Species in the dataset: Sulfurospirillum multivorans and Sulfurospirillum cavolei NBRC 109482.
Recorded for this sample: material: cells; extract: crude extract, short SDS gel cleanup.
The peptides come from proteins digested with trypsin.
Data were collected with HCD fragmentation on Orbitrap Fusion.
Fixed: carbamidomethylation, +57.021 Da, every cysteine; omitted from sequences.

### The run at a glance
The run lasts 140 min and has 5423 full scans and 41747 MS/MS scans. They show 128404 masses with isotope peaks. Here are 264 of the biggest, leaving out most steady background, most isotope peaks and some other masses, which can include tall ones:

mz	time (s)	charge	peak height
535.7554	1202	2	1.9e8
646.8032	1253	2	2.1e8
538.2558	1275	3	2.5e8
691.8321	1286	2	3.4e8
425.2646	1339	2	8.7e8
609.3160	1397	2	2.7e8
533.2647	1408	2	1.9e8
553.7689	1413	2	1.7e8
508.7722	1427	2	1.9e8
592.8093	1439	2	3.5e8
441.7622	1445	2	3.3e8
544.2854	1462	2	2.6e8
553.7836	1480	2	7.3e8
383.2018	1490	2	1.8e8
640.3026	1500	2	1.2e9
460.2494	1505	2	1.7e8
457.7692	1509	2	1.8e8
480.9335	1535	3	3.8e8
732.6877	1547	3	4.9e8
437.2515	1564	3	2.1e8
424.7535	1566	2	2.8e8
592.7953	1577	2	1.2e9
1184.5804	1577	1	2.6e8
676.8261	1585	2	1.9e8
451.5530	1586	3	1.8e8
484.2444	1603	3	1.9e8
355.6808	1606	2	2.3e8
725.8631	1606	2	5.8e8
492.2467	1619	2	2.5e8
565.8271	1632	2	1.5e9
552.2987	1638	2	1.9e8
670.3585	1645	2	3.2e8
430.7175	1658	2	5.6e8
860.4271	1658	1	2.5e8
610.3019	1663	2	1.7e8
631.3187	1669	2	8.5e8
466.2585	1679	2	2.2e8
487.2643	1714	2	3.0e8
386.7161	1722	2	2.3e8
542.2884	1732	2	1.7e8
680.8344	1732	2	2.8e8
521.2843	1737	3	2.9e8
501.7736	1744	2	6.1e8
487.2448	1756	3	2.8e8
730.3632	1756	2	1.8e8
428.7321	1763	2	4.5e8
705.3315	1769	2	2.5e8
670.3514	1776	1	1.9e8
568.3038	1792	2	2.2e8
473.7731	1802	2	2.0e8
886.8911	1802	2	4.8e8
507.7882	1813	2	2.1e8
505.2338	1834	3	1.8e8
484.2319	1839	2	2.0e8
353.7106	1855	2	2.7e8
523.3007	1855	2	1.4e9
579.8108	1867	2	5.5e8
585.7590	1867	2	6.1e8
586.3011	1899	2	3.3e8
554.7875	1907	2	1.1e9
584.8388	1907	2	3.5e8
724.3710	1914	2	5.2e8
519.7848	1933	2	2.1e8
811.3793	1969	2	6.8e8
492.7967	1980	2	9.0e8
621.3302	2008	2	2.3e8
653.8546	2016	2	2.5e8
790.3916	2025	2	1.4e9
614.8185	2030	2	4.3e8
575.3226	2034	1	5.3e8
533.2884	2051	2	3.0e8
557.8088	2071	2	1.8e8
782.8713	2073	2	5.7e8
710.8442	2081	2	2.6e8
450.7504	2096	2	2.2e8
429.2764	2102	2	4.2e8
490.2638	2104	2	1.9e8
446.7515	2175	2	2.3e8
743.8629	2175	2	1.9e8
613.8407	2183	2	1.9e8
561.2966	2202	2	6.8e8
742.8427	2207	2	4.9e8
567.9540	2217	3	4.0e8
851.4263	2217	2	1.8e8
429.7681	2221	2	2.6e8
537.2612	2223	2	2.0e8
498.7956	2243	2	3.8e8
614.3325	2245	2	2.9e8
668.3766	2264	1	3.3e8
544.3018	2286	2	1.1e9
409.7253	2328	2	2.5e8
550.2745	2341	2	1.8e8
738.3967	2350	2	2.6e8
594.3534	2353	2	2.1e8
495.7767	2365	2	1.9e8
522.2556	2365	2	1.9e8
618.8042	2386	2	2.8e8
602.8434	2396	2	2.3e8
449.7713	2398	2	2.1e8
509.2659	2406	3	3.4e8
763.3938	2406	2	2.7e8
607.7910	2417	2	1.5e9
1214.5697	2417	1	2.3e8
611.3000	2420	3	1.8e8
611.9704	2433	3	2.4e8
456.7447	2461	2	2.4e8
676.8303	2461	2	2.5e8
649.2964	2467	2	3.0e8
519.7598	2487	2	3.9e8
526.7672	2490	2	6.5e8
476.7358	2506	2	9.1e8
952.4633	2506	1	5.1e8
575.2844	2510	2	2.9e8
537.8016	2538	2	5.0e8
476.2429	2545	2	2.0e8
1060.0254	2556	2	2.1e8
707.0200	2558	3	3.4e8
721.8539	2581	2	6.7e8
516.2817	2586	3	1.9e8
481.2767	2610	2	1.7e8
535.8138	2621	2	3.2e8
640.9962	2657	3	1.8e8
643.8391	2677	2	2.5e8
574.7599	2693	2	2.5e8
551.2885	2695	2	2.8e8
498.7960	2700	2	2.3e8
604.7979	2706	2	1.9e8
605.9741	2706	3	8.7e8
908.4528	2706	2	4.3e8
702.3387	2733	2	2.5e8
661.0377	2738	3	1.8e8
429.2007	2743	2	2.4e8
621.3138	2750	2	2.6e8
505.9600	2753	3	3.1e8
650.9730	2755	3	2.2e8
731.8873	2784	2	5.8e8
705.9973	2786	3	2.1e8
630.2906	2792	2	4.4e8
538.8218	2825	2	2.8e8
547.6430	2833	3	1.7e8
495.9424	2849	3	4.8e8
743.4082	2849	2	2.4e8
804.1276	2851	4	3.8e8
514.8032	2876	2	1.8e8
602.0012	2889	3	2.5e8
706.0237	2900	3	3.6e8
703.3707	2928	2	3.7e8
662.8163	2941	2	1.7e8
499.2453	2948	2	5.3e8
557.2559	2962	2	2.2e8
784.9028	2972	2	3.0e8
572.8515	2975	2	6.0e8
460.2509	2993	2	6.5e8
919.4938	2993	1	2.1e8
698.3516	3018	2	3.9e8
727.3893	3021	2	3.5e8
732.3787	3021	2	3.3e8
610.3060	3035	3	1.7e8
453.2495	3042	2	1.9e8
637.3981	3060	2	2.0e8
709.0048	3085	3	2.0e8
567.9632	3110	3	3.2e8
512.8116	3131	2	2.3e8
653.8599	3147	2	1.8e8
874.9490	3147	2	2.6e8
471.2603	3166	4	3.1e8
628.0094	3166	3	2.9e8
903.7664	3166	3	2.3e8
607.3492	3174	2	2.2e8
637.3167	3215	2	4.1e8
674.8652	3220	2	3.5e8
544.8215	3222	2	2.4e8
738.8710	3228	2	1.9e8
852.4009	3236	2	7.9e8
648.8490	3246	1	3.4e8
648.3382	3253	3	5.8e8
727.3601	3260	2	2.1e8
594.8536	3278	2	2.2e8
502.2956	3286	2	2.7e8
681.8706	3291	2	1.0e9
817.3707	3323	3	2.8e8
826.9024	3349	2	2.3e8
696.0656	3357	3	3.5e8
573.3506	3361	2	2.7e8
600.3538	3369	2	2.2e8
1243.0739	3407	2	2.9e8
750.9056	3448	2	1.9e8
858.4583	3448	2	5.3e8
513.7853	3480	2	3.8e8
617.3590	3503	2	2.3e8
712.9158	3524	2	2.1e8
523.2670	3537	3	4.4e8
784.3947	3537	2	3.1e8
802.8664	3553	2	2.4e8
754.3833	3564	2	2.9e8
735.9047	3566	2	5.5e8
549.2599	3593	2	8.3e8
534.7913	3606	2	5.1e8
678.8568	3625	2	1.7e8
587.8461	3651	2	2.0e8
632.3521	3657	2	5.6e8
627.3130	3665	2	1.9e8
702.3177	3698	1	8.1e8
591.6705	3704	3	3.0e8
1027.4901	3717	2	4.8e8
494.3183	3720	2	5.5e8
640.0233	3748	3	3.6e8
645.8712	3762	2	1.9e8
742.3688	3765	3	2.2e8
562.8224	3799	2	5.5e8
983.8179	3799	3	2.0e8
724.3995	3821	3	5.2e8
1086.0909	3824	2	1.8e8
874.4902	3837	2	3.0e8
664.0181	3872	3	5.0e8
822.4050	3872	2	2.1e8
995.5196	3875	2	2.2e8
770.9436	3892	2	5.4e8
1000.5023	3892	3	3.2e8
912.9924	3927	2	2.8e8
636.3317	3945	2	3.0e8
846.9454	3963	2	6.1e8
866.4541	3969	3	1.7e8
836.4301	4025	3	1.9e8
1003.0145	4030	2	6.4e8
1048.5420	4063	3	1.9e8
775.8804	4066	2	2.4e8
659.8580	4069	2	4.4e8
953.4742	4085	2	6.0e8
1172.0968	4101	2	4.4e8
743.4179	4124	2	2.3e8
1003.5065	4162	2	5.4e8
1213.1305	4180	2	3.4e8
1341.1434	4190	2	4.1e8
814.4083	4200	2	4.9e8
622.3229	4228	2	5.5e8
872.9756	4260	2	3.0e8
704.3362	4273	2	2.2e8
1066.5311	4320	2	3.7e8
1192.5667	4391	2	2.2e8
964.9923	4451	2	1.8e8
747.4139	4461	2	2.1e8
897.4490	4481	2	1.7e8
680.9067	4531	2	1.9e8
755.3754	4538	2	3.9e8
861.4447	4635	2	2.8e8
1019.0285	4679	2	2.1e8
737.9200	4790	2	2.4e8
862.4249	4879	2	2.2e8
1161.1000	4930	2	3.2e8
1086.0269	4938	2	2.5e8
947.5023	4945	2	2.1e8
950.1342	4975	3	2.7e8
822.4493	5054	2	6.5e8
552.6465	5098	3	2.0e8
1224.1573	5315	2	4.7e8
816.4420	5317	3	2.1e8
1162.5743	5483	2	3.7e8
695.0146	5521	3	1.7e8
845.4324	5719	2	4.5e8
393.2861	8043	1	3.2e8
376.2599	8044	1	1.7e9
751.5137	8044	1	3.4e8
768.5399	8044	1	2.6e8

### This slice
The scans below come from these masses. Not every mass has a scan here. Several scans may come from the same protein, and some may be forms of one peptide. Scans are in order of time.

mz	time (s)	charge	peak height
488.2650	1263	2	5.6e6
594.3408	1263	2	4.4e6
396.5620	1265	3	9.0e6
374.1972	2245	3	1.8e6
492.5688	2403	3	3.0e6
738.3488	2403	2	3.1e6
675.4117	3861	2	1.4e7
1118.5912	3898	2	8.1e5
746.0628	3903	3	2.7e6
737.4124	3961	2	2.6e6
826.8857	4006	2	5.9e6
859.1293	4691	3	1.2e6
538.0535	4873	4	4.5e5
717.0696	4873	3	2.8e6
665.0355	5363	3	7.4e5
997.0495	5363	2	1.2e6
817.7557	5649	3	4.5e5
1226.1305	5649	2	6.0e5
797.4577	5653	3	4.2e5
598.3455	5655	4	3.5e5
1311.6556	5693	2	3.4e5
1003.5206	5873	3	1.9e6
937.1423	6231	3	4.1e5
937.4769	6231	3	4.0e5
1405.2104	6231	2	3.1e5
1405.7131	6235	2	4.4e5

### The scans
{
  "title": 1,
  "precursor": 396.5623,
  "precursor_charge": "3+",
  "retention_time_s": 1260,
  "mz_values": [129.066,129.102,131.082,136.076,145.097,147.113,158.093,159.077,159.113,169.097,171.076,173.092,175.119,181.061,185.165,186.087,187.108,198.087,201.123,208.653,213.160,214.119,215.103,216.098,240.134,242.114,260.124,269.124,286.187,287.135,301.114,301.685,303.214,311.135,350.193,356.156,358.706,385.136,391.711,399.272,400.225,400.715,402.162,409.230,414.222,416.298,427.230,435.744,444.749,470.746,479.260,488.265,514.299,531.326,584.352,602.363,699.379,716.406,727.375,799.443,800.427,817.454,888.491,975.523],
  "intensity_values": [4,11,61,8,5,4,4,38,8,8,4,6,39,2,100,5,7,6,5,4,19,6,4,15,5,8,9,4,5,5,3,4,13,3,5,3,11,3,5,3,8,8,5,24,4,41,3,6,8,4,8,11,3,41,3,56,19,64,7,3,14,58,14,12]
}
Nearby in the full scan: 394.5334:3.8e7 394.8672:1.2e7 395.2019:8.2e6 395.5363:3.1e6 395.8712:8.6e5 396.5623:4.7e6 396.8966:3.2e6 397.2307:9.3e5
Best candidate: IVSATNADIKR
Match probability: 99%
Peak annotations:
175.119 → y1
303.214 → y2
416.298 → y3
208.653 → y3++
531.326 → y4
602.363 → y5
301.685 → y5++
716.406 → y6
358.706 → y6++
817.454 → y7
409.230 → y7++
888.491 → y8
444.749 → y8++
975.523 → y9
488.265 → y9++
213.160 → b2
158.093 → y1-NH3
286.187 → y2-NH3
399.272 → y3-NH3
514.299 → y4-NH3
584.352 → y5-H2O
699.379 → y6-NH3
350.193 → y6-NH3++
799.443 → y7-H2O
800.427 → y7-NH3
400.225 → y7-H2O++
400.715 → y7-NH3++
435.744 → y8-H2O++
479.260 → y9-H2O++
185.165 → a2
131.082 → internal-SA-CO
145.097 → internal-AT-CO
159.077 → internal-SA
159.113 → internal-VS-CO
169.097 → internal-VS-H2O
173.092 → internal-AT
186.087 → internal-NA
187.108 → internal-VS
198.087 → internal-TN-H2O
216.098 → internal-TN
242.114 → internal-SAT-H2O
260.124 → internal-SAT
269.124 → internal-ATN-H2O
287.135 → internal-ATN
301.114 → internal-NAD
402.162 → internal-TNAD

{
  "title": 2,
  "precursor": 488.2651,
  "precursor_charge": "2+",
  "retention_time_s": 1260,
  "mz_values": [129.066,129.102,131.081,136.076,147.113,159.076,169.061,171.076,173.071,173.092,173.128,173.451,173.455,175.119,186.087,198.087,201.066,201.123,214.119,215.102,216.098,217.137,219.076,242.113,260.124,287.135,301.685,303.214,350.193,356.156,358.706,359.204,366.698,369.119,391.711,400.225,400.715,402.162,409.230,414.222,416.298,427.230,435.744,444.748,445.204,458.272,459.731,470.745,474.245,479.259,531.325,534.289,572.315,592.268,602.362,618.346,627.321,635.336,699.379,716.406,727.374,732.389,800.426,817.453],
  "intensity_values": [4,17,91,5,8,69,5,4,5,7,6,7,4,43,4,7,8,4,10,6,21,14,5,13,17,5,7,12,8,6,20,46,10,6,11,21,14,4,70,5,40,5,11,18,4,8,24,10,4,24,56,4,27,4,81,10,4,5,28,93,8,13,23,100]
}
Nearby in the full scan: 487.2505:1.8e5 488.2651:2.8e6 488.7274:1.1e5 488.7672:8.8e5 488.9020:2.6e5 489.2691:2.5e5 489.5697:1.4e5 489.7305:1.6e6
Against scan 1, this peptide measures about 212.15 Da lighter. Recurring here: scan 1's y4, y5, y5++, y6, y6++, y7, y7++ and y8++.
Best candidate: SATNADIKR
Match probability: 99%
Peak annotations:
175.119 → y1
303.214 → y2
416.298 → y3
531.325 → y4
602.362 → y5
301.685 → y5++
716.406 → y6
358.706 → y6++
817.453 → y7
409.230 → y7++
444.748 → y8++
159.076 → b2
260.124 → b3
445.204 → b5
699.379 → y6-NH3
350.193 → y6-NH3++
800.426 → y7-NH3
400.225 → y7-H2O++
400.715 → y7-NH3++
435.744 → y8-H2O++
242.113 → b3-H2O
356.156 → b4-H2O
131.081 → a2
479.259 → prec-H2O++
173.092 → internal-AT
186.087 → internal-NA
198.087 → internal-TN-H2O
216.098 → internal-TN
287.135 → internal-ATN
402.162 → internal-TNAD

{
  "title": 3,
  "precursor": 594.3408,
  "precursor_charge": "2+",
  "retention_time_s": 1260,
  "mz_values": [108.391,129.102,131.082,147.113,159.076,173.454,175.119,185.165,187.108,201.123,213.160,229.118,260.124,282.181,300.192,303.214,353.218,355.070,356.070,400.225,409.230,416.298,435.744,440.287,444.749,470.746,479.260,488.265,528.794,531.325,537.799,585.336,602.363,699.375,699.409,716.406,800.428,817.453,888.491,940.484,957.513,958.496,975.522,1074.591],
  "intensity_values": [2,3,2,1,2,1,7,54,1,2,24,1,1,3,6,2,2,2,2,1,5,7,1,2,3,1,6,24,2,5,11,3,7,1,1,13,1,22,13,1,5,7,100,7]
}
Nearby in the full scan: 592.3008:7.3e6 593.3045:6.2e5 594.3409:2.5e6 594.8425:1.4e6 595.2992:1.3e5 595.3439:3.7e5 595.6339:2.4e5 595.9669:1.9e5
The same neutral mass as scan 1, at another charge and at about the same time. Shared peaks include scan 1's y5, y6, y7, y7++, y8, y8++, y9 and y9++.
Best candidate: IVSATNADIKR
Match probability: 99%
Peak annotations:
175.119 → y1
303.214 → y2
416.298 → y3
531.325 → y4
602.363 → y5
716.406 → y6
817.453 → y7
409.230 → y7++
888.491 → y8
444.749 → y8++
975.522 → y9
488.265 → y9++
1074.591 → y10
537.799 → y10++
213.160 → b2
300.192 → b3
699.375 → y6-NH3
800.428 → y7-NH3
400.225 → y7-H2O++
435.744 → y8-H2O++
957.513 → y9-H2O
958.496 → y9-NH3
479.260 → y9-H2O++
528.794 → y10-H2O++
282.181 → b3-H2O
353.218 → b4-H2O
185.165 → a2
585.336 → prec-H2O++
131.082 → internal-SA-CO
159.076 → internal-SA
187.108 → internal-VS
201.123 → internal-DI-CO
229.118 → internal-DI
260.124 → internal-SAT

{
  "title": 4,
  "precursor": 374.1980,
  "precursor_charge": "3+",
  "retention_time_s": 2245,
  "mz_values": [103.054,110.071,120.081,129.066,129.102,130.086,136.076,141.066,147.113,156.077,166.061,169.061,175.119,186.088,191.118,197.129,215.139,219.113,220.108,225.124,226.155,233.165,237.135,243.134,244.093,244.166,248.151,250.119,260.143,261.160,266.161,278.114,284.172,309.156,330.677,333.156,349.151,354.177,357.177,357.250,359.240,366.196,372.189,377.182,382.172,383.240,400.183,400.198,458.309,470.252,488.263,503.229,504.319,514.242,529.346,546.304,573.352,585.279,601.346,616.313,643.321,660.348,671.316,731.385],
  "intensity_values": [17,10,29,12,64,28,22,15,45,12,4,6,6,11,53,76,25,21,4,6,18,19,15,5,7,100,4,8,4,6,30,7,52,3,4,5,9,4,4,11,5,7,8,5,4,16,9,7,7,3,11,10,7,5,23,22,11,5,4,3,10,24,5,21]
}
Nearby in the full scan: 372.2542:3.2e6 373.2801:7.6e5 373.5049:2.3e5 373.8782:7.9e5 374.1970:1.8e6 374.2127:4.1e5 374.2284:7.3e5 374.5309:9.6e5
Best candidate: ELFANYVHK
Match probability: 99%
Peak annotations:
147.113 → y1
284.172 → y2
383.240 → y3
546.304 → y4
660.348 → y5
330.677 → y5++
731.385 → y6
366.196 → y6++
243.134 → b2
129.102 → y1-H2O
130.086 → y1-NH3
266.161 → y2-H2O
643.321 → y5-NH3
225.124 → b2-H2O
372.189 → b3-H2O
215.139 → a2
333.156 → internal-FAN
349.151 → internal-ANY
377.182 → internal-NYV
400.198 → internal-YVH
514.242 → internal-NYVH
110.071 → immonium H
120.081 → immonium F
136.076 → immonium Y

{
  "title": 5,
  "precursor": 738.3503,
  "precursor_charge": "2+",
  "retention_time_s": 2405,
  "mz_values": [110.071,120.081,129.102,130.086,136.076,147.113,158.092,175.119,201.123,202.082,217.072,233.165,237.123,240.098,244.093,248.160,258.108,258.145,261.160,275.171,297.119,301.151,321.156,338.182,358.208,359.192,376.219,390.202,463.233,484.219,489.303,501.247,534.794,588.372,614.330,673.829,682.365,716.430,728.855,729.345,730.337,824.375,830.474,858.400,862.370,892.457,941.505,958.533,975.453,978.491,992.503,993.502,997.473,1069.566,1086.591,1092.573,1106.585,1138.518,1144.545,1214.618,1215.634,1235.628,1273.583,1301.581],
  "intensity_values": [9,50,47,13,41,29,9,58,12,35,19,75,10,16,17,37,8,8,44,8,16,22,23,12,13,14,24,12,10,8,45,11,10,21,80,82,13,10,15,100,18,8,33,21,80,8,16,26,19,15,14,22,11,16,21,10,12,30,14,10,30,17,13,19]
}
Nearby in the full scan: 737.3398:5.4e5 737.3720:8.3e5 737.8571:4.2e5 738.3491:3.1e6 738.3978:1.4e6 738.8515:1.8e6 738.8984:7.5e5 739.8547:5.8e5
Best candidate: EGQFREDLYYR
Match probability: 99%
Peak annotations:
175.119 → y1
338.182 → y2
501.247 → y3
614.330 → y4
858.400 → y6
673.829 → y10++
862.370 → b7
975.453 → b8
1138.518 → b9
1301.581 → b10
158.092 → y1-NH3
321.156 → y2-NH3
484.219 → y3-NH3
997.473 → y7-NH3
1144.545 → y8-NH3
297.119 → b3-H2O
1273.583 → a10
120.081 → immonium F
136.076 → immonium Y

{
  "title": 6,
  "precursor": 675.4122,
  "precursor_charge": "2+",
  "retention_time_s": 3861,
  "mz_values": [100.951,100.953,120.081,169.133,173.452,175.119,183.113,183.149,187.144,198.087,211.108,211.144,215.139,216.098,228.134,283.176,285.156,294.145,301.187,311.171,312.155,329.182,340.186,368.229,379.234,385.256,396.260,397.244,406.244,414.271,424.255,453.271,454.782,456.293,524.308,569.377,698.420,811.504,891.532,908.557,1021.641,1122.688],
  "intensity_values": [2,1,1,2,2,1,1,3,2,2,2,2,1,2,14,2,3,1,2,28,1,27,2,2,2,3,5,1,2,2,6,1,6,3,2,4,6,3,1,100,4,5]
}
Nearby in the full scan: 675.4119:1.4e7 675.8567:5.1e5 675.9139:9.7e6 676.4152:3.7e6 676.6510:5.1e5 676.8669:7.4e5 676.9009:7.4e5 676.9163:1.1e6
Best candidate: LNTIPIEIAPLR
Match probability: 99%
Peak annotations:
175.119 → y1
385.256 → y3
456.293 → y4
569.377 → y5
698.420 → y6
811.504 → y7
908.557 → y8
454.782 → y8++
1021.641 → y9
1122.688 → y10
228.134 → b2
329.182 → b3
368.229 → y3-NH3
891.532 → y8-NH3
211.108 → b2-NH3
311.171 → b3-H2O
312.155 → b3-NH3
424.255 → b4-H2O
301.187 → a3
183.149 → internal-IP-CO
187.144 → internal-TI-CO
198.087 → internal-NT-H2O
211.144 → internal-IP
215.139 → internal-TI
216.098 → internal-NT
340.186 → internal-PIE
453.271 → internal-IPIE
524.308 → internal-PIEIA

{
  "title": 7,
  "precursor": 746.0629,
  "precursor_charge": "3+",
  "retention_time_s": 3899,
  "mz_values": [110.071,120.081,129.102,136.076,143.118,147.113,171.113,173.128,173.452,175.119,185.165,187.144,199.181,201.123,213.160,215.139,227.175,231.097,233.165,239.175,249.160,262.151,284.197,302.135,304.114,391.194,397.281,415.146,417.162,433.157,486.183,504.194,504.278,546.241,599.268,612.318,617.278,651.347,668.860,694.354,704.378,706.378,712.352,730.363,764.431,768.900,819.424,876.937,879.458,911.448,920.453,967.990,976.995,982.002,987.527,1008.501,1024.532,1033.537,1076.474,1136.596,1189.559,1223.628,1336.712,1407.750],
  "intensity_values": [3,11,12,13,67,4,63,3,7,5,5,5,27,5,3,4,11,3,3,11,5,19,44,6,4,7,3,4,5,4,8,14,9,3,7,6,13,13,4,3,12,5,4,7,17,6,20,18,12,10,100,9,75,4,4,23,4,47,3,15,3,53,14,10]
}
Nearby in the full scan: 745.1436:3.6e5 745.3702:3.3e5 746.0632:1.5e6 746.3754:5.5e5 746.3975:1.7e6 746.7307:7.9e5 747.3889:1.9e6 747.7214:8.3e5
Best candidate: AVILSDTEAISKEDLFLESR
Match probability: 99%
Peak annotations:
175.119 → y1
262.151 → y2
391.194 → y3
504.278 → y4
651.347 → y5
764.431 → y6
879.458 → y7
1008.501 → y8
1136.596 → y9
1223.628 → y10
612.318 → y10++
1336.712 → y11
668.860 → y11++
1407.750 → y12
704.378 → y12++
768.900 → y13++
819.424 → y14++
876.937 → y15++
920.453 → y16++
976.995 → y17++
1033.537 → y18++
171.113 → b2
284.197 → b3
397.281 → b4
911.448 → y16-H2O++
967.990 → y17-H2O++
1024.532 → y18-H2O++
143.118 → a2
173.128 → internal-LS-CO
185.165 → internal-VI-CO
199.181 → internal-IL-CO
201.123 → internal-LS
213.160 → internal-VI
227.175 → internal-IL
231.097 → internal-TE
302.135 → internal-TEA
304.114 → internal-SDT
417.162 → internal-DTEA
433.157 → internal-SDTE
120.081 → immonium F

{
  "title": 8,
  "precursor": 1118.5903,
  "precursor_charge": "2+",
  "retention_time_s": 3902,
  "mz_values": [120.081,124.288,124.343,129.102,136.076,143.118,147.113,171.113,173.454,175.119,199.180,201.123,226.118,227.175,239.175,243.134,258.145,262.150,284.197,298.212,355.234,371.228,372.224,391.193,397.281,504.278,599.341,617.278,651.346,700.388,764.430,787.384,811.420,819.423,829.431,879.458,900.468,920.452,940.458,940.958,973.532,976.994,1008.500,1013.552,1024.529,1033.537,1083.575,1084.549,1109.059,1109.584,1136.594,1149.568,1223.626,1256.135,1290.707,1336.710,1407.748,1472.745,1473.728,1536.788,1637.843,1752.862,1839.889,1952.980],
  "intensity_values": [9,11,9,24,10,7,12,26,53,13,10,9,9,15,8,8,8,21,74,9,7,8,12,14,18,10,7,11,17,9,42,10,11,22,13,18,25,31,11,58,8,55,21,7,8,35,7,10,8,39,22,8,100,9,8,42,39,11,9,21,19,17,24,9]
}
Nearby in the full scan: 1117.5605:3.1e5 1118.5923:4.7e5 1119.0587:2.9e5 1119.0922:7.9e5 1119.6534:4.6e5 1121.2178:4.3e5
Same neutral mass as scan 7, in a different charge state and at about the same time. Recurring here: scan 7's y9, y10, y11, y12, y14++, y16++, y17++ and y18++.
Best candidate: AVILSDTEAISKEDLFLESR
Match probability: 99%
Peak annotations:
175.119 → y1
262.150 → y2
391.193 → y3
504.278 → y4
651.346 → y5
764.430 → y6
879.458 → y7
1008.500 → y8
1136.594 → y9
1223.626 → y10
1336.710 → y11
1407.748 → y12
1536.788 → y13
1637.843 → y14
819.423 → y14++
1752.862 → y15
1839.889 → y16
920.452 → y16++
1952.980 → y17
976.994 → y17++
1033.537 → y18++
171.113 → b2
284.197 → b3
397.281 → b4
599.341 → b6
700.388 → b7
829.431 → b8
900.468 → b9
1013.552 → b10
1472.745 → b14
1024.529 → y18-H2O++
811.420 → b8-H2O
143.118 → a2
1109.584 → prec-H2O++
199.180 → internal-IL-CO
201.123 → internal-LS
227.175 → internal-IL
243.134 → internal-LE
258.145 → internal-KE
120.081 → immonium F

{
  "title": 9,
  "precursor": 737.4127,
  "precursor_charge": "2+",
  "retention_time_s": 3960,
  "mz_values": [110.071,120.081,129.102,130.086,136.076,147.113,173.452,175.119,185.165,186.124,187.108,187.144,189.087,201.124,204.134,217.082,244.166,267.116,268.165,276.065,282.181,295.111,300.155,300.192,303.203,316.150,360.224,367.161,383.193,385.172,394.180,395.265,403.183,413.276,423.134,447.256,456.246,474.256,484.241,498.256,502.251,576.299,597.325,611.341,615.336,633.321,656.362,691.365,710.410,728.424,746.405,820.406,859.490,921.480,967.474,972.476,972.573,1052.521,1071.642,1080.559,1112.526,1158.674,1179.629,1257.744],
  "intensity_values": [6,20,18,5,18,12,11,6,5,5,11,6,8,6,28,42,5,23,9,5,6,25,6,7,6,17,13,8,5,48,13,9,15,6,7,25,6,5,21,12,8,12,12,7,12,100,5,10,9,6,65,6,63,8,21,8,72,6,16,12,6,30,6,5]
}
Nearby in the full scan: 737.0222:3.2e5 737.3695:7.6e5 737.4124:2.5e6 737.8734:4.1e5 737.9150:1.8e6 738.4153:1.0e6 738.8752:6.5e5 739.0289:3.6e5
Best candidate: TDVSVLLLGESGVGK
Match probability: 99%
Peak annotations:
147.113 → y1
204.134 → y2
303.203 → y3
360.224 → y4
447.256 → y5
576.299 → y6
633.321 → y7
746.405 → y8
859.490 → y9
972.573 → y10
1071.642 → y11
1158.674 → y12
1257.744 → y13
217.082 → b2
316.150 → b3
403.183 → b4
502.251 → b5
615.336 → b6
728.424 → b7
129.102 → y1-H2O
130.086 → y1-NH3
186.124 → y2-H2O
187.108 → y2-NH3
385.172 → b4-H2O
484.241 → b5-H2O
597.325 → b6-H2O
710.410 → b7-H2O
189.087 → a2
474.256 → a5
282.181 → internal-SVL-H2O
300.155 → internal-LGE
300.192 → internal-SVL
413.276 → internal-SVLL

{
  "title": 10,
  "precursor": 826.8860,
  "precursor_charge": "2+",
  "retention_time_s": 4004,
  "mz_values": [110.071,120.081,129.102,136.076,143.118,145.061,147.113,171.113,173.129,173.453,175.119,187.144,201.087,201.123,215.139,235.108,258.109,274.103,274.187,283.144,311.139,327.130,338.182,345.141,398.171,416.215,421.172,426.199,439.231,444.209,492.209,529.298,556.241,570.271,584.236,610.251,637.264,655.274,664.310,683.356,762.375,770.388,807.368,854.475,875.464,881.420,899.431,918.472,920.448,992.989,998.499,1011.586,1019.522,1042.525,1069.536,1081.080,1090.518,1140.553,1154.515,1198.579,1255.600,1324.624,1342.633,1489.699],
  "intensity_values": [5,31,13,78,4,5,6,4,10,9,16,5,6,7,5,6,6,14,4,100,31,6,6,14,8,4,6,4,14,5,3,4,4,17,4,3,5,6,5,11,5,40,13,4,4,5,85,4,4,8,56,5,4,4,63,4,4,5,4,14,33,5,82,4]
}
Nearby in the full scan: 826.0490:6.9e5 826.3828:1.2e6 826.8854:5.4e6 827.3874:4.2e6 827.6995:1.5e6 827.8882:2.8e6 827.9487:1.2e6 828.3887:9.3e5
Best candidate: YFSGEAVESLMTYR
Match probability: 99%
Peak annotations:
175.119 → y1
338.182 → y2
439.231 → y3
570.271 → y4
683.356 → y5
770.388 → y6
899.431 → y7
998.499 → y8
1069.536 → y9
1198.579 → y10
1255.600 → y11
1342.633 → y12
1489.699 → y13
311.139 → b2
398.171 → b3
584.236 → b5
655.274 → b6
881.420 → y7-H2O
1324.624 → y12-H2O
637.264 → b6-H2O
283.144 → a2
556.241 → a5
143.118 → internal-AV-CO
145.061 → internal-SG
171.113 → internal-AV
173.129 → internal-SL-CO
201.087 → internal-EA
201.123 → internal-SL
235.108 → internal-FS
258.109 → internal-GEA
274.103 → internal-SGE
345.141 → internal-SGEA
421.172 → internal-FSGE
120.081 → immonium F
136.076 → immonium Y

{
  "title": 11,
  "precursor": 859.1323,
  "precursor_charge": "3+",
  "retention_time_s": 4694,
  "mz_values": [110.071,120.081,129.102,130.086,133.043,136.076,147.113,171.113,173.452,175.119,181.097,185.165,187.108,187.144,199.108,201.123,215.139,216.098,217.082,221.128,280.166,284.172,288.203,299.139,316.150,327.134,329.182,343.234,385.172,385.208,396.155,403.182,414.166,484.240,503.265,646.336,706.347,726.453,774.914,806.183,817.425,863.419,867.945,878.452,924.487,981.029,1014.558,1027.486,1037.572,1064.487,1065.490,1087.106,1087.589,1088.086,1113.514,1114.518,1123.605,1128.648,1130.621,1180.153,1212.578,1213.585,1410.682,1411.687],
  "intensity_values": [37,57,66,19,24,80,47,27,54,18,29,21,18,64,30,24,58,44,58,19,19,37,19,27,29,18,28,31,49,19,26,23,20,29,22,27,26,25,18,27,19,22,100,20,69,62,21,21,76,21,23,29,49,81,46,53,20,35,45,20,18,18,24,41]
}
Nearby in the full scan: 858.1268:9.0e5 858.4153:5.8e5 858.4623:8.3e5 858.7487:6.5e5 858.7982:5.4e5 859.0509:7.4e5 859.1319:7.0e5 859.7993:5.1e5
Compared with scan 9, this peptide measures about 1101.56 Da heavier. Shared peaks include scan 9's b2, b3, b4 and y1.
Best candidate: TDVSVLLLGESGVGKELFANYVHK
Match probability: 90%
Peak annotations:
147.113 → y1
284.172 → y2
878.452 → y7
774.914 → y14++
867.945 → y16++
924.487 → y17++
981.029 → y18++
1037.572 → y19++
1087.106 → y20++
1130.621 → y21++
1180.153 → y22++
217.082 → b2
316.150 → b3
403.182 → b4
129.102 → y1-H2O
130.086 → y1-NH3
385.172 → b4-H2O
484.240 → b5-H2O
171.113 → internal-LG
187.108 → internal-VS
110.071 → immonium H
120.081 → immonium F
136.076 → immonium Y

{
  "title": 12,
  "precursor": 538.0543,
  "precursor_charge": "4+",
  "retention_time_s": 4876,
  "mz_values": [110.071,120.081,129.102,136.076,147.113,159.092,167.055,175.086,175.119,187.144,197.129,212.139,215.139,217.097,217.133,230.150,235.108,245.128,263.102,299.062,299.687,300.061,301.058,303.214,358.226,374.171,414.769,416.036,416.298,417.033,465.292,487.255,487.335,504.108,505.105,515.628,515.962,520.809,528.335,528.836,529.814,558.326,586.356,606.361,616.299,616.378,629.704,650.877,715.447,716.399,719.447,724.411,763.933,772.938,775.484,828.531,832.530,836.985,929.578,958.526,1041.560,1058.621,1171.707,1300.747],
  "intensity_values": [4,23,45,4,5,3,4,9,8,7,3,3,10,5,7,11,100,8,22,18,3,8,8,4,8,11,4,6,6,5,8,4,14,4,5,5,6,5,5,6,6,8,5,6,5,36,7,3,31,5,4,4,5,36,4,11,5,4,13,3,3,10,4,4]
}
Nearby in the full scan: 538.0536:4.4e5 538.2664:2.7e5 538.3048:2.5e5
Best candidate: DFLTKPFEIETLVEAIKR
Match probability: 99%
Peak annotations:
175.119 → y1
303.214 → y2
416.298 → y3
487.335 → y4
616.378 → y5
715.447 → y6
358.226 → y6++
828.531 → y7
414.769 → y7++
929.578 → y8
465.292 → y8++
1058.621 → y9
529.814 → y9++
1171.707 → y10
586.356 → y10++
1300.747 → y11
650.877 → y11++
724.411 → y12++
772.938 → y13++
515.628 → y13+++
836.985 → y14++
558.326 → y14+++
629.704 → y16+++
263.102 → b2
299.687 → y5-H2O++
520.809 → y9-H2O++
763.933 → y13-H2O++
235.108 → a2
187.144 → internal-LT-CO
197.129 → internal-LT-H2O
212.139 → internal-TK-H2O
215.139 → internal-LT
217.133 → internal-PF-CO
230.150 → internal-TK
245.128 → internal-PF
374.171 → internal-PFE
487.255 → internal-PFEI
616.299 → internal-PFEIE
120.081 → immonium F
515.962 → y13+++ 13C

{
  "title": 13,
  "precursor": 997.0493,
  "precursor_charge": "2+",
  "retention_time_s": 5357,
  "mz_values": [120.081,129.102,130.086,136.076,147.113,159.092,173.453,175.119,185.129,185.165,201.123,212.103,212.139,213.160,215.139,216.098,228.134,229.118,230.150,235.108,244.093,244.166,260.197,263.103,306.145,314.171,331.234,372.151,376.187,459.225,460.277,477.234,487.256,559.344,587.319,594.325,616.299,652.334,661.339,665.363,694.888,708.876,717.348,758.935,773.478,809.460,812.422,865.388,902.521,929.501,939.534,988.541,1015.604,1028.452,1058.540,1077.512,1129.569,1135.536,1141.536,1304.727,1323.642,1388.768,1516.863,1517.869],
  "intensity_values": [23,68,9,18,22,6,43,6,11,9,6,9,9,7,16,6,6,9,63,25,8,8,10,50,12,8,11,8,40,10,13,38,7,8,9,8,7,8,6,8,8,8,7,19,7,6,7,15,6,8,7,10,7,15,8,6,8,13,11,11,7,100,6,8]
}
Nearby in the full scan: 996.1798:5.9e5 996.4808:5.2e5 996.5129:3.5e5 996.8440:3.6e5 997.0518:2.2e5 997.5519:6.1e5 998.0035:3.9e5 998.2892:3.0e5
Compared with scan 12, this peptide measures about 156.10 Da lighter. Shared peaks include scan 12's b2. Shifted by that mass: scan 12's y2 to 147.113 (y1 here), y3 to 260.197 (y2 here), y4 to 331.234 (y3 here), y5 to 460.277 (y4 here), y6 to 559.344 (y5 here).
Best candidate: DFLTKPFEIETLVEAIK
Match probability: 99%
Peak annotations:
147.113 → y1
260.197 → y2
331.234 → y3
460.277 → y4
559.344 → y5
773.478 → y7
902.521 → y8
1015.604 → y9
1388.768 → y12
694.888 → y12++
1516.863 → y13
758.935 → y13++
809.460 → y14++
939.534 → y16++
263.103 → b2
376.187 → b3
477.234 → b4
661.339 → b11++
129.102 → y1-H2O
130.086 → y1-NH3
459.225 → b4-H2O
587.319 → b5-H2O
652.334 → b11-H2O++
708.876 → b12-H2O++
235.108 → a2
988.541 → prec-NH3++
185.129 → internal-AI
185.165 → internal-LV-CO
201.123 → internal-VE-CO
212.139 → internal-TK-H2O
213.160 → internal-LV
215.139 → internal-LT
229.118 → internal-VE
230.150 → internal-TK
314.171 → internal-EAI
487.256 → internal-PFEI
616.299 → internal-PFEIE
717.348 → internal-PFEIET
120.081 → immonium F
1517.869 → y13 13C

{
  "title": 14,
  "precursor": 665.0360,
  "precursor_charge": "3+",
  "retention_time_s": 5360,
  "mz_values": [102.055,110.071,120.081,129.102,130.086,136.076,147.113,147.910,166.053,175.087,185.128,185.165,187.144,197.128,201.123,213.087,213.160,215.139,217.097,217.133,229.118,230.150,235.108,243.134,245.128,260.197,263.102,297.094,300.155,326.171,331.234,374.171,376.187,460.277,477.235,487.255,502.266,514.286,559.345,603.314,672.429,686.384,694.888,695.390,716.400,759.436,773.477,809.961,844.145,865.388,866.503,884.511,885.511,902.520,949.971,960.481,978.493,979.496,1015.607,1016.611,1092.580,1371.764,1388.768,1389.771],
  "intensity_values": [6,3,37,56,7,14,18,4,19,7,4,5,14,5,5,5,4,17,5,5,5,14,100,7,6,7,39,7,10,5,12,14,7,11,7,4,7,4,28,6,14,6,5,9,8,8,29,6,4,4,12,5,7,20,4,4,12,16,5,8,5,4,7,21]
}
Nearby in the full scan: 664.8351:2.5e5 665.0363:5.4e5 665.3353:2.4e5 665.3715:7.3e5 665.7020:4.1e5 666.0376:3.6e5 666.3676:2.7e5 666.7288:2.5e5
The same neutral mass as scan 13, in a different charge state and at about the same time. Recurring here: scan 13's y3, y4, y5, y7, y8, y9, y12 and y12++.
Best candidate: DFLTKPFEIETLVEAIK
Match probability: 99%
Peak annotations:
147.113 → y1
260.197 → y2
331.234 → y3
460.277 → y4
559.345 → y5
672.429 → y6
773.477 → y7
902.520 → y8
1015.607 → y9
1388.768 → y12
694.888 → y12++
263.102 → b2
376.187 → b3
477.235 → b4
978.493 → b8
129.102 → y1-H2O
130.086 → y1-NH3
884.511 → y8-H2O
960.481 → b8-H2O
235.108 → a2
185.128 → internal-AI
185.165 → internal-LV-CO
187.144 → internal-LT-CO
197.128 → internal-LT-H2O
201.123 → internal-VE-CO
213.160 → internal-LV
215.139 → internal-LT
217.133 → internal-PF-CO
229.118 → internal-VE
230.150 → internal-TK
243.134 → internal-EI
245.128 → internal-PF
300.155 → internal-VEA
374.171 → internal-PFE
487.255 → internal-PFEI
502.266 → internal-KPFE
102.055 → immonium E
120.081 → immonium F

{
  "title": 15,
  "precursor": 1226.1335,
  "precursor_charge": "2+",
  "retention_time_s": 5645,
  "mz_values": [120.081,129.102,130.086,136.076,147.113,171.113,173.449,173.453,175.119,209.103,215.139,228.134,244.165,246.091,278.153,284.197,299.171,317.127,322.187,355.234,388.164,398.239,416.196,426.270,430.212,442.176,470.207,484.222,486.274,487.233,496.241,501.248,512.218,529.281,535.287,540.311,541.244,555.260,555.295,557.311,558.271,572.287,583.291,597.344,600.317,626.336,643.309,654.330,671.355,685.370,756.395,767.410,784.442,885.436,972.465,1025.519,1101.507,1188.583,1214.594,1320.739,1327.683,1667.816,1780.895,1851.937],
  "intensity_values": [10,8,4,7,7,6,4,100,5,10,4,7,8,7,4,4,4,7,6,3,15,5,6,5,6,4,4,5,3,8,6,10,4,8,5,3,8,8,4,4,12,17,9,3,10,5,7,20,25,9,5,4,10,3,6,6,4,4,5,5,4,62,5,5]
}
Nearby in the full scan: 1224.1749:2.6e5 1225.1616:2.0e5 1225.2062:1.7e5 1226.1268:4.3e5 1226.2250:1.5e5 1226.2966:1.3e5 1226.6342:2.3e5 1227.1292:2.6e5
Best candidate: VAINMAAIPENLLESELFGYEK
Match probability: 99%
Peak annotations:
147.113 → y1
496.241 → y4
643.309 → y5
756.395 → y6
885.436 → y7
972.465 → y8
1101.507 → y9
1214.594 → y10
1327.683 → y11
1667.816 → y14
1780.895 → y15
1851.937 → y16
171.113 → b2
284.197 → b3
398.239 → b4
529.281 → b5
600.317 → b6
671.355 → b7
784.442 → b8
129.102 → y1-H2O
130.086 → y1-NH3
583.291 → b6-NH3
654.330 → b7-NH3
767.410 → b8-NH3
228.134 → internal-IN
246.091 → internal-NM
299.171 → internal-AIN
317.127 → internal-NMA
388.164 → internal-NMAA
430.212 → internal-AINM
120.081 → immonium F
136.076 → immonium Y

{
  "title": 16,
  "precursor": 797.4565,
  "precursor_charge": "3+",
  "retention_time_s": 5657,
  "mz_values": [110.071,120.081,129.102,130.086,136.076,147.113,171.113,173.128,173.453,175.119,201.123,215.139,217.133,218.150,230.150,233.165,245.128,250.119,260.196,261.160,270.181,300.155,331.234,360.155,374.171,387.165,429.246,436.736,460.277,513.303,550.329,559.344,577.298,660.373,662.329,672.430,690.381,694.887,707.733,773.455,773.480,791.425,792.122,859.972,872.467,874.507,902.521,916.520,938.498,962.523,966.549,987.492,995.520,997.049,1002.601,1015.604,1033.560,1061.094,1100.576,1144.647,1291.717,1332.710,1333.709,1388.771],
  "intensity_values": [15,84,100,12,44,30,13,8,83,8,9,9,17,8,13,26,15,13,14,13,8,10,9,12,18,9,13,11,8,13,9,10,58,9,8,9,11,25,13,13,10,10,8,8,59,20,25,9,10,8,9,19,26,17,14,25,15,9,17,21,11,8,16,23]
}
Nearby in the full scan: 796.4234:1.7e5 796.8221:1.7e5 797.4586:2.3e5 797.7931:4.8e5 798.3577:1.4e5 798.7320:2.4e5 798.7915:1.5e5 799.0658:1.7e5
Relative to scan 14, the neutral mass is about 397.26 Da heavier. Recurring here: that scan's y4, y5, y6, y7, y8, y9, y12 and y12++. Shifted by that mass: that scan's b2 to 660.373 (b6 here), b3 to 773.455 (b7 here), b4 to 874.507 (b8 here).
Best candidate: LGVKDFLTKPFEIETLVEAIK
Match probability: 99%
Peak annotations:
147.113 → y1
260.196 → y2
331.234 → y3
460.277 → y4
559.344 → y5
672.430 → y6
773.480 → y7
902.521 → y8
1015.604 → y9
1144.647 → y10
1291.717 → y11
1388.771 → y12
694.887 → y12++
997.049 → y17++
1061.094 → y18++
707.733 → y18+++
171.113 → b2
270.181 → b3
513.303 → b5
660.373 → b6
773.455 → b7
874.507 → b8
1002.601 → b9
550.329 → b10++
859.972 → b15++
916.520 → b16++
129.102 → y1-H2O
130.086 → y1-NH3
429.246 → b8-NH3++
300.155 → internal-VEA
374.171 → internal-PFE
120.081 → immonium F

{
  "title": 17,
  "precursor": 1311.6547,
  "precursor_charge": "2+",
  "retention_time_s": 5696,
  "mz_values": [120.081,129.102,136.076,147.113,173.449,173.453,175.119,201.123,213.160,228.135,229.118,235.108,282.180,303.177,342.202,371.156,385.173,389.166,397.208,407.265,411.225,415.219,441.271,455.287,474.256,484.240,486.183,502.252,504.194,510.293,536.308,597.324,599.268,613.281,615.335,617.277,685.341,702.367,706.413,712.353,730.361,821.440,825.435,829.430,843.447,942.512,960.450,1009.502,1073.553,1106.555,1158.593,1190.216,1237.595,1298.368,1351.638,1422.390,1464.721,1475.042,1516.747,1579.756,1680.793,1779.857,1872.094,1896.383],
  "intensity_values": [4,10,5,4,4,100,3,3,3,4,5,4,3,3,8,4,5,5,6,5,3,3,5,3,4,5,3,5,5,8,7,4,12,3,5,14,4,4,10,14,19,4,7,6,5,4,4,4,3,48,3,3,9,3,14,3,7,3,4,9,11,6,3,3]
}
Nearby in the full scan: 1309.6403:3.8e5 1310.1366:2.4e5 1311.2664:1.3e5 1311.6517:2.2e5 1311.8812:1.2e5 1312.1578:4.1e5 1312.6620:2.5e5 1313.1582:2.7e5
Best candidate: IDSSVDLIVTDINMPGMDGIEFIK
Match probability: 99%
Peak annotations:
147.113 → y1
407.265 → y3
536.308 → y4
706.413 → y6
821.440 → y7
1009.502 → y9
1106.555 → y10
1237.595 → y11
1351.638 → y12
1464.721 → y13
1579.756 → y14
1680.793 → y15
1779.857 → y16
229.118 → b2
502.252 → b5
617.277 → b6
730.361 → b7
843.447 → b8
942.512 → b9
1158.593 → b11
1516.747 → b14
129.102 → y1-H2O
385.173 → b4-H2O
484.240 → b5-H2O
599.268 → b6-H2O
712.353 → b7-H2O
825.435 → b8-H2O
201.123 → a2
474.256 → a5
702.367 → a7
213.160 → internal-IV
228.135 → internal-IN
342.202 → internal-DLI
389.166 → internal-DSSV
415.219 → internal-SVDL
441.271 → internal-VDLI
120.081 → immonium F

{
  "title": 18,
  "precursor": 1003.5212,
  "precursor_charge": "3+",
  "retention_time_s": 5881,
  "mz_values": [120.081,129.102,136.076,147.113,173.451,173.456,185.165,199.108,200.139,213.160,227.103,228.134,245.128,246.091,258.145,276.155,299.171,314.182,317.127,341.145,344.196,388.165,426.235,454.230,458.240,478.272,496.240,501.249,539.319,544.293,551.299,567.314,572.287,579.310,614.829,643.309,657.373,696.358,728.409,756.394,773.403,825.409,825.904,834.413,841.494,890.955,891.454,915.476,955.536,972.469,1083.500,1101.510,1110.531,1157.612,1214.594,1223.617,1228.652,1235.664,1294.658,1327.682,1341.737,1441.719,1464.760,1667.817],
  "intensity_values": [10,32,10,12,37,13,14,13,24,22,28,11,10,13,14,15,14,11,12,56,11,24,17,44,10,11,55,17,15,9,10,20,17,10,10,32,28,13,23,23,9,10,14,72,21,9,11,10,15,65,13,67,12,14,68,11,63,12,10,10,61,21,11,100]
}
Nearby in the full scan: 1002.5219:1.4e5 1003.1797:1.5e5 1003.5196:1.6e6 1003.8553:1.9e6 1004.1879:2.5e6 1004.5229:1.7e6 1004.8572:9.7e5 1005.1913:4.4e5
Compared with scan 15, the neutral mass is about 557.29 Da heavier. Shared peaks include scan 15's y4, y5, y6, y8, y9, y10, y11 and y14. Shifted by that mass: that scan's b2 to 728.409 (b7 here), b3 to 841.494 (b8 here), b4 to 955.536 (b9 here), b6 to 1157.612 (b11 here), b7 to 1228.652 (b12 here).
Best candidate: AKNPFVAINMAAIPENLLESELFGYEK
Match probability: 99%
Peak annotations:
147.113 → y1
276.155 → y2
496.240 → y4
643.309 → y5
756.394 → y6
972.469 → y8
1101.510 → y9
1214.594 → y10
1327.682 → y11
1441.719 → y12
1667.817 → y14
834.413 → y14++
890.955 → y15++
200.139 → b2
314.182 → b3
657.373 → b6
728.409 → b7
841.494 → b8
955.536 → b9
478.272 → b9++
1157.612 → b11
579.310 → b11++
1228.652 → b12
614.829 → b12++
1341.737 → b13
129.102 → y1-H2O
258.145 → y2-H2O
1083.500 → y9-H2O
825.409 → y14-H2O++
825.904 → y14-NH3++
199.108 → internal-PE-CO
227.103 → internal-PE
228.134 → internal-IN
245.128 → internal-PF
246.091 → internal-NM
299.171 → internal-AIN
317.127 → internal-NMA
341.145 → internal-PEN
344.196 → internal-PFV
388.165 → internal-NMAA
454.230 → internal-IPEN
458.240 → internal-NPFV
567.314 → internal-PENLL
696.358 → internal-PENLLE
120.081 → immonium F
136.076 → immonium Y
891.454 → y15++ 13C

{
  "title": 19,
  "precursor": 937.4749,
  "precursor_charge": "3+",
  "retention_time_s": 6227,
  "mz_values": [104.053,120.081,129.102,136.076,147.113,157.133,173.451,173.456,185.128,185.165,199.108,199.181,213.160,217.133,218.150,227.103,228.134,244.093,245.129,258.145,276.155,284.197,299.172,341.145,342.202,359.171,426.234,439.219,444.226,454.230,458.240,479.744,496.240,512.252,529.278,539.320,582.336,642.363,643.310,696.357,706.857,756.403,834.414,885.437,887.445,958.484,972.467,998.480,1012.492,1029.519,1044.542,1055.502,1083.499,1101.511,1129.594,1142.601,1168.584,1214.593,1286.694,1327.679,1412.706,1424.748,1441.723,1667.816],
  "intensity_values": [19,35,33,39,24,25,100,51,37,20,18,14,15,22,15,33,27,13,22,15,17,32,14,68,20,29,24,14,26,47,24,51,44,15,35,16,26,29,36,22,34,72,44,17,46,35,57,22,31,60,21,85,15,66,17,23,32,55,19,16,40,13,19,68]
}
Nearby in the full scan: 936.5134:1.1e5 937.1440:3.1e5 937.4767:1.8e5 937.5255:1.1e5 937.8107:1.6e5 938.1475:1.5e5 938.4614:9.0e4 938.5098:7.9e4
Best candidate: NPFVAINMAAIPENLLESELFGYEK as its M+1 isotope
Match probability: 99%
Peak annotations:
147.113 → y1
276.155 → y2
439.219 → y3
496.240 → y4
643.310 → y5
885.437 → y7
972.467 → y8
1101.511 → y9
1214.593 → y10
1327.679 → y11
1441.723 → y12
1667.816 → y14
834.414 → y14++
359.171 → b3
458.240 → b4
529.278 → b5
642.363 → b6
756.403 → b7
887.445 → b8
958.484 → b9
1029.519 → b10
1142.601 → b11
129.102 → y1-H2O
258.145 → y2-H2O
1083.499 → y9-H2O
512.252 → b5-NH3
1012.492 → b10-NH3
157.133 → internal-AI-CO
185.128 → internal-AI
199.108 → internal-PE-CO
217.133 → internal-PF-CO
227.103 → internal-PE
228.134 → internal-IN
244.093 → internal-EN
245.129 → internal-PF
284.197 → internal-VAI
299.172 → internal-AIN
341.145 → internal-PEN
454.230 → internal-IPEN
696.357 → internal-PENLLE
104.053 → immonium M
120.081 → immonium F
136.076 → immonium Y

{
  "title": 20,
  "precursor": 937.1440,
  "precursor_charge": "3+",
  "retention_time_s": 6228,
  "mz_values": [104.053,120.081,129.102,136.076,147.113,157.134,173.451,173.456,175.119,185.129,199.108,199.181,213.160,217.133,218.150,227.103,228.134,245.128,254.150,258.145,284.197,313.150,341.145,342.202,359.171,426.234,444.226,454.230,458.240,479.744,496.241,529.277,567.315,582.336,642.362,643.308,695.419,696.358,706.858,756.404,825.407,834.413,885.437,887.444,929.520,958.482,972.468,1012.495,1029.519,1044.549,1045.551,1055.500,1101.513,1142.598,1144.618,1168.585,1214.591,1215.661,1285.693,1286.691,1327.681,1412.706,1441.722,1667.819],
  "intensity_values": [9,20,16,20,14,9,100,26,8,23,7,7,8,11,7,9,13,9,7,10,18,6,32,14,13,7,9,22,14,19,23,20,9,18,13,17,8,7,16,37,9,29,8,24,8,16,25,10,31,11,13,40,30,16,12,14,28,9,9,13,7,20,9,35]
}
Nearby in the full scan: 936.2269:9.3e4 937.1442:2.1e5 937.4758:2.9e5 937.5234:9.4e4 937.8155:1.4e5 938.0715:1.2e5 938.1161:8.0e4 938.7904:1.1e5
Compared with scan 18, this peptide measures about 199.13 Da lighter. The peaks in common include that scan's y5, y8, y9, y10, y11, y12, y14 and y14++. Moved by the same mass: that scan's b6 to 458.240 (b4 here), b7 to 529.277 (b5 here), b8 to 642.362 (b6 here), b9 to 756.404 (b7 here), b11 to 958.482 (b9 here).
Best candidate: NPFVAINMAAIPENLLESELFGYEK
Match probability: 99%
Peak annotations:
147.113 → y1
496.241 → y4
643.308 → y5
885.437 → y7
972.468 → y8
1101.513 → y9
1214.591 → y10
1327.681 → y11
1441.722 → y12
1667.819 → y14
834.413 → y14++
359.171 → b3
458.240 → b4
529.277 → b5
642.362 → b6
756.404 → b7
887.444 → b8
958.482 → b9
1029.519 → b10
1142.598 → b11
129.102 → y1-H2O
258.145 → y2-H2O
313.150 → y5-H2O++
825.407 → y14-H2O++
1012.495 → b10-NH3
157.134 → internal-AI-CO
185.129 → internal-AI
199.108 → internal-PE-CO
217.133 → internal-PF-CO
227.103 → internal-PE
228.134 → internal-IN
245.128 → internal-PF
284.197 → internal-VAI
341.145 → internal-PEN
454.230 → internal-IPEN
567.315 → internal-PENLL
696.358 → internal-PENLLE
104.053 → immonium M
120.081 → immonium F
136.076 → immonium Y

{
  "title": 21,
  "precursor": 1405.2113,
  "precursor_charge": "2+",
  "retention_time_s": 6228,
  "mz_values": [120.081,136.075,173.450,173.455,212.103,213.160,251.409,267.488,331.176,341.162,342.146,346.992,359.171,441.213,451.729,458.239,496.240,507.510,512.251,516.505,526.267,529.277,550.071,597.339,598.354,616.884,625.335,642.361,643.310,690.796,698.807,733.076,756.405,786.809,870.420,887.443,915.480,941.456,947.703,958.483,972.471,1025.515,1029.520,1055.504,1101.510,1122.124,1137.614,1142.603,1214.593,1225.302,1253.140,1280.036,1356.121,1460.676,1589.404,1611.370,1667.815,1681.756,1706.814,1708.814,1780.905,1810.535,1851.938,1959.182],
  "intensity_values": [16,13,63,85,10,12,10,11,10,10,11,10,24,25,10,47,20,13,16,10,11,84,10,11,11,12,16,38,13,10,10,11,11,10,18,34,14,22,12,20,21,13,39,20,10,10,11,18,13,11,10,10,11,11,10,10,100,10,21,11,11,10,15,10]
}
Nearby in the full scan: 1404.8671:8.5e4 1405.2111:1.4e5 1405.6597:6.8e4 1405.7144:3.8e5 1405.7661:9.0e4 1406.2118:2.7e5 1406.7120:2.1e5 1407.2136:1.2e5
Same neutral mass as scan 20, in a different charge state and at about the same time. The peaks in common include that scan's b10, b11, y4, y5, y8, y9, y10 and y14.
Best candidate: NPFVAINMAAIPENLLESELFGYEK
Match probability: 99%
Peak annotations:
496.240 → y4
643.310 → y5
972.471 → y8
1101.510 → y9
1214.593 → y10
1667.815 → y14
1780.905 → y15
1851.938 → y16
212.103 → b2
359.171 → b3
458.239 → b4
529.277 → b5
642.361 → b6
756.405 → b7
887.443 → b8
958.483 → b9
1029.520 → b10
1142.603 → b11
341.162 → b3-H2O
342.146 → b3-NH3
441.213 → b4-NH3
512.251 → b5-NH3
625.335 → b6-NH3
870.420 → b8-NH3
941.456 → b9-NH3
331.176 → a3
120.081 → immonium F
136.075 → immonium Y

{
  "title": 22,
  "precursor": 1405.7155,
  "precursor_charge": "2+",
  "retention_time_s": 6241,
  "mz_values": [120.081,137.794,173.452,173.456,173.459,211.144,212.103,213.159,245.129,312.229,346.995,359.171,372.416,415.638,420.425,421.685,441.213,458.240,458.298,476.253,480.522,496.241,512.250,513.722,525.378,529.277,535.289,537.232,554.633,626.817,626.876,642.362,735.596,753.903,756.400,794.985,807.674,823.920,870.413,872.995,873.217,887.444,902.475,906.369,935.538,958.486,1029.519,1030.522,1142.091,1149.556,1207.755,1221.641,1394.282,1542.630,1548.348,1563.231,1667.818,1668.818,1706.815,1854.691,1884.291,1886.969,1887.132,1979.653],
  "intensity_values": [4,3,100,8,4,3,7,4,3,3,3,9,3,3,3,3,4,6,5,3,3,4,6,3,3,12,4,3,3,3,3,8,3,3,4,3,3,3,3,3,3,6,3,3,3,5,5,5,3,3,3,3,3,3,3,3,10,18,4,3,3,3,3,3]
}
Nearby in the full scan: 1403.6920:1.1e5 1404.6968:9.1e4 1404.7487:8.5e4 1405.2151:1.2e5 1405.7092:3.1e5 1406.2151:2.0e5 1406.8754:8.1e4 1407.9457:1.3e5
Best candidate: NPFVAINMAAIPENLLESELFGYEK as its M+1 isotope
Match probability: 90%
Peak annotations:
496.241 → y4
1667.818 → y14
212.103 → b2
359.171 → b3
458.240 → b4
529.277 → b5
642.362 → b6
756.400 → b7
887.444 → b8
958.486 → b9
1029.519 → b10
441.213 → b4-NH3
512.250 → b5-NH3
870.413 → b8-NH3
1221.641 → b12-H2O
120.081 → immonium F
1030.522 → b10 13C
1668.818 → y14 13C

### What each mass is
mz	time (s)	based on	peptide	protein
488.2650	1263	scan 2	SATNADIKR	Signal-transduction regulatory protein (A0AA86E1F3)
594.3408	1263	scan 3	IVSATNADIKR	Signal-transduction regulatory protein (A0AA86E1F3)
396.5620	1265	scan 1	IVSATNADIKR	Signal-transduction regulatory protein (A0AA86E1F3)
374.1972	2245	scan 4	ELFANYVHK	Signal-transduction regulatory protein (A0AA86E1F3)
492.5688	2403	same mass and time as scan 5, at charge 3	EGQFREDLYYR	Signal-transduction regulatory protein (A0AA86E1F3)
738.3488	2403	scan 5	EGQFREDLYYR	Signal-transduction regulatory protein (A0AA86E1F3)
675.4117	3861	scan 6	LNTIPIEIAPLR	Signal-transduction regulatory protein (A0AA86E1F3)
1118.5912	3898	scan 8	AVILSDTEAISKEDLFLESR	Signal-transduction regulatory protein (A0AA86E1F3)
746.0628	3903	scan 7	AVILSDTEAISKEDLFLESR	Signal-transduction regulatory protein (A0AA86E1F3)
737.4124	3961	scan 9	TDVSVLLLGESGVGK	Signal-transduction regulatory protein (A0AA86E1F3)
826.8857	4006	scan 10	YFSGEAVESLMTYR	Signal-transduction regulatory protein (A0AA86E1F3)
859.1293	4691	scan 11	TDVSVLLLGESGVGKELFANYVHK	Signal-transduction regulatory protein (A0AA86E1F3)
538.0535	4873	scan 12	DFLTKPFEIETLVEAIKR	Signal-transduction regulatory protein (A0AA86E1F3)
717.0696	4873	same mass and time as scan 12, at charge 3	DFLTKPFEIETLVEAIKR	Signal-transduction regulatory protein (A0AA86E1F3)
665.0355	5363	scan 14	DFLTKPFEIETLVEAIK	Signal-transduction regulatory protein (A0AA86E1F3)
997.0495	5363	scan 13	DFLTKPFEIETLVEAIK	Signal-transduction regulatory protein (A0AA86E1F3)
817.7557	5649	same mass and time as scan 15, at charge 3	VAINMAAIPENLLESELFGYEK	Signal-transduction regulatory protein (A0AA86E1F3)
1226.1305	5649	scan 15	VAINMAAIPENLLESELFGYEK	Signal-transduction regulatory protein (A0AA86E1F3)
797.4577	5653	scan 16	LGVKDFLTKPFEIETLVEAIK	Signal-transduction regulatory protein (A0AA86E1F3)
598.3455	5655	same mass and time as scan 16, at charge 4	LGVKDFLTKPFEIETLVEAIK	Signal-transduction regulatory protein (A0AA86E1F3)
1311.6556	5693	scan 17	IDSSVDLIVTDINMPGMDGIEFIK	Signal-transduction regulatory protein (A0AA86E1F3)
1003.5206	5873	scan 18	AKNPFVAINMAAIPENLLESELFGYEK	Signal-transduction regulatory protein (A0AA86E1F3)
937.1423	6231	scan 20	NPFVAINMAAIPENLLESELFGYEK	Signal-transduction regulatory protein (A0AA86E1F3)
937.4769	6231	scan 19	NPFVAINMAAIPENLLESELFGYEK as its M+1 isotope	Signal-transduction regulatory protein (A0AA86E1F3)
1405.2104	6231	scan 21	NPFVAINMAAIPENLLESELFGYEK	Signal-transduction regulatory protein (A0AA86E1F3)
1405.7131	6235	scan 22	NPFVAINMAAIPENLLESELFGYEK as its M+1 isotope	Signal-transduction regulatory protein (A0AA86E1F3)

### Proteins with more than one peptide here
- Scans 1, 2, 3, 4, 5, 6, 7, 8, 9, 10, 11, 12, 13, 14, 15, 16, 17, 18, 19, 20, 21 and 22: 16 peptides of Signal-transduction regulatory protein (SMUL_0400, A0AA86E1F3). These scans cover residues 41-64, 90-111, 156-179, 184-210, 272-282, 286-308, 335-348 and 363-382 of its 387 residues.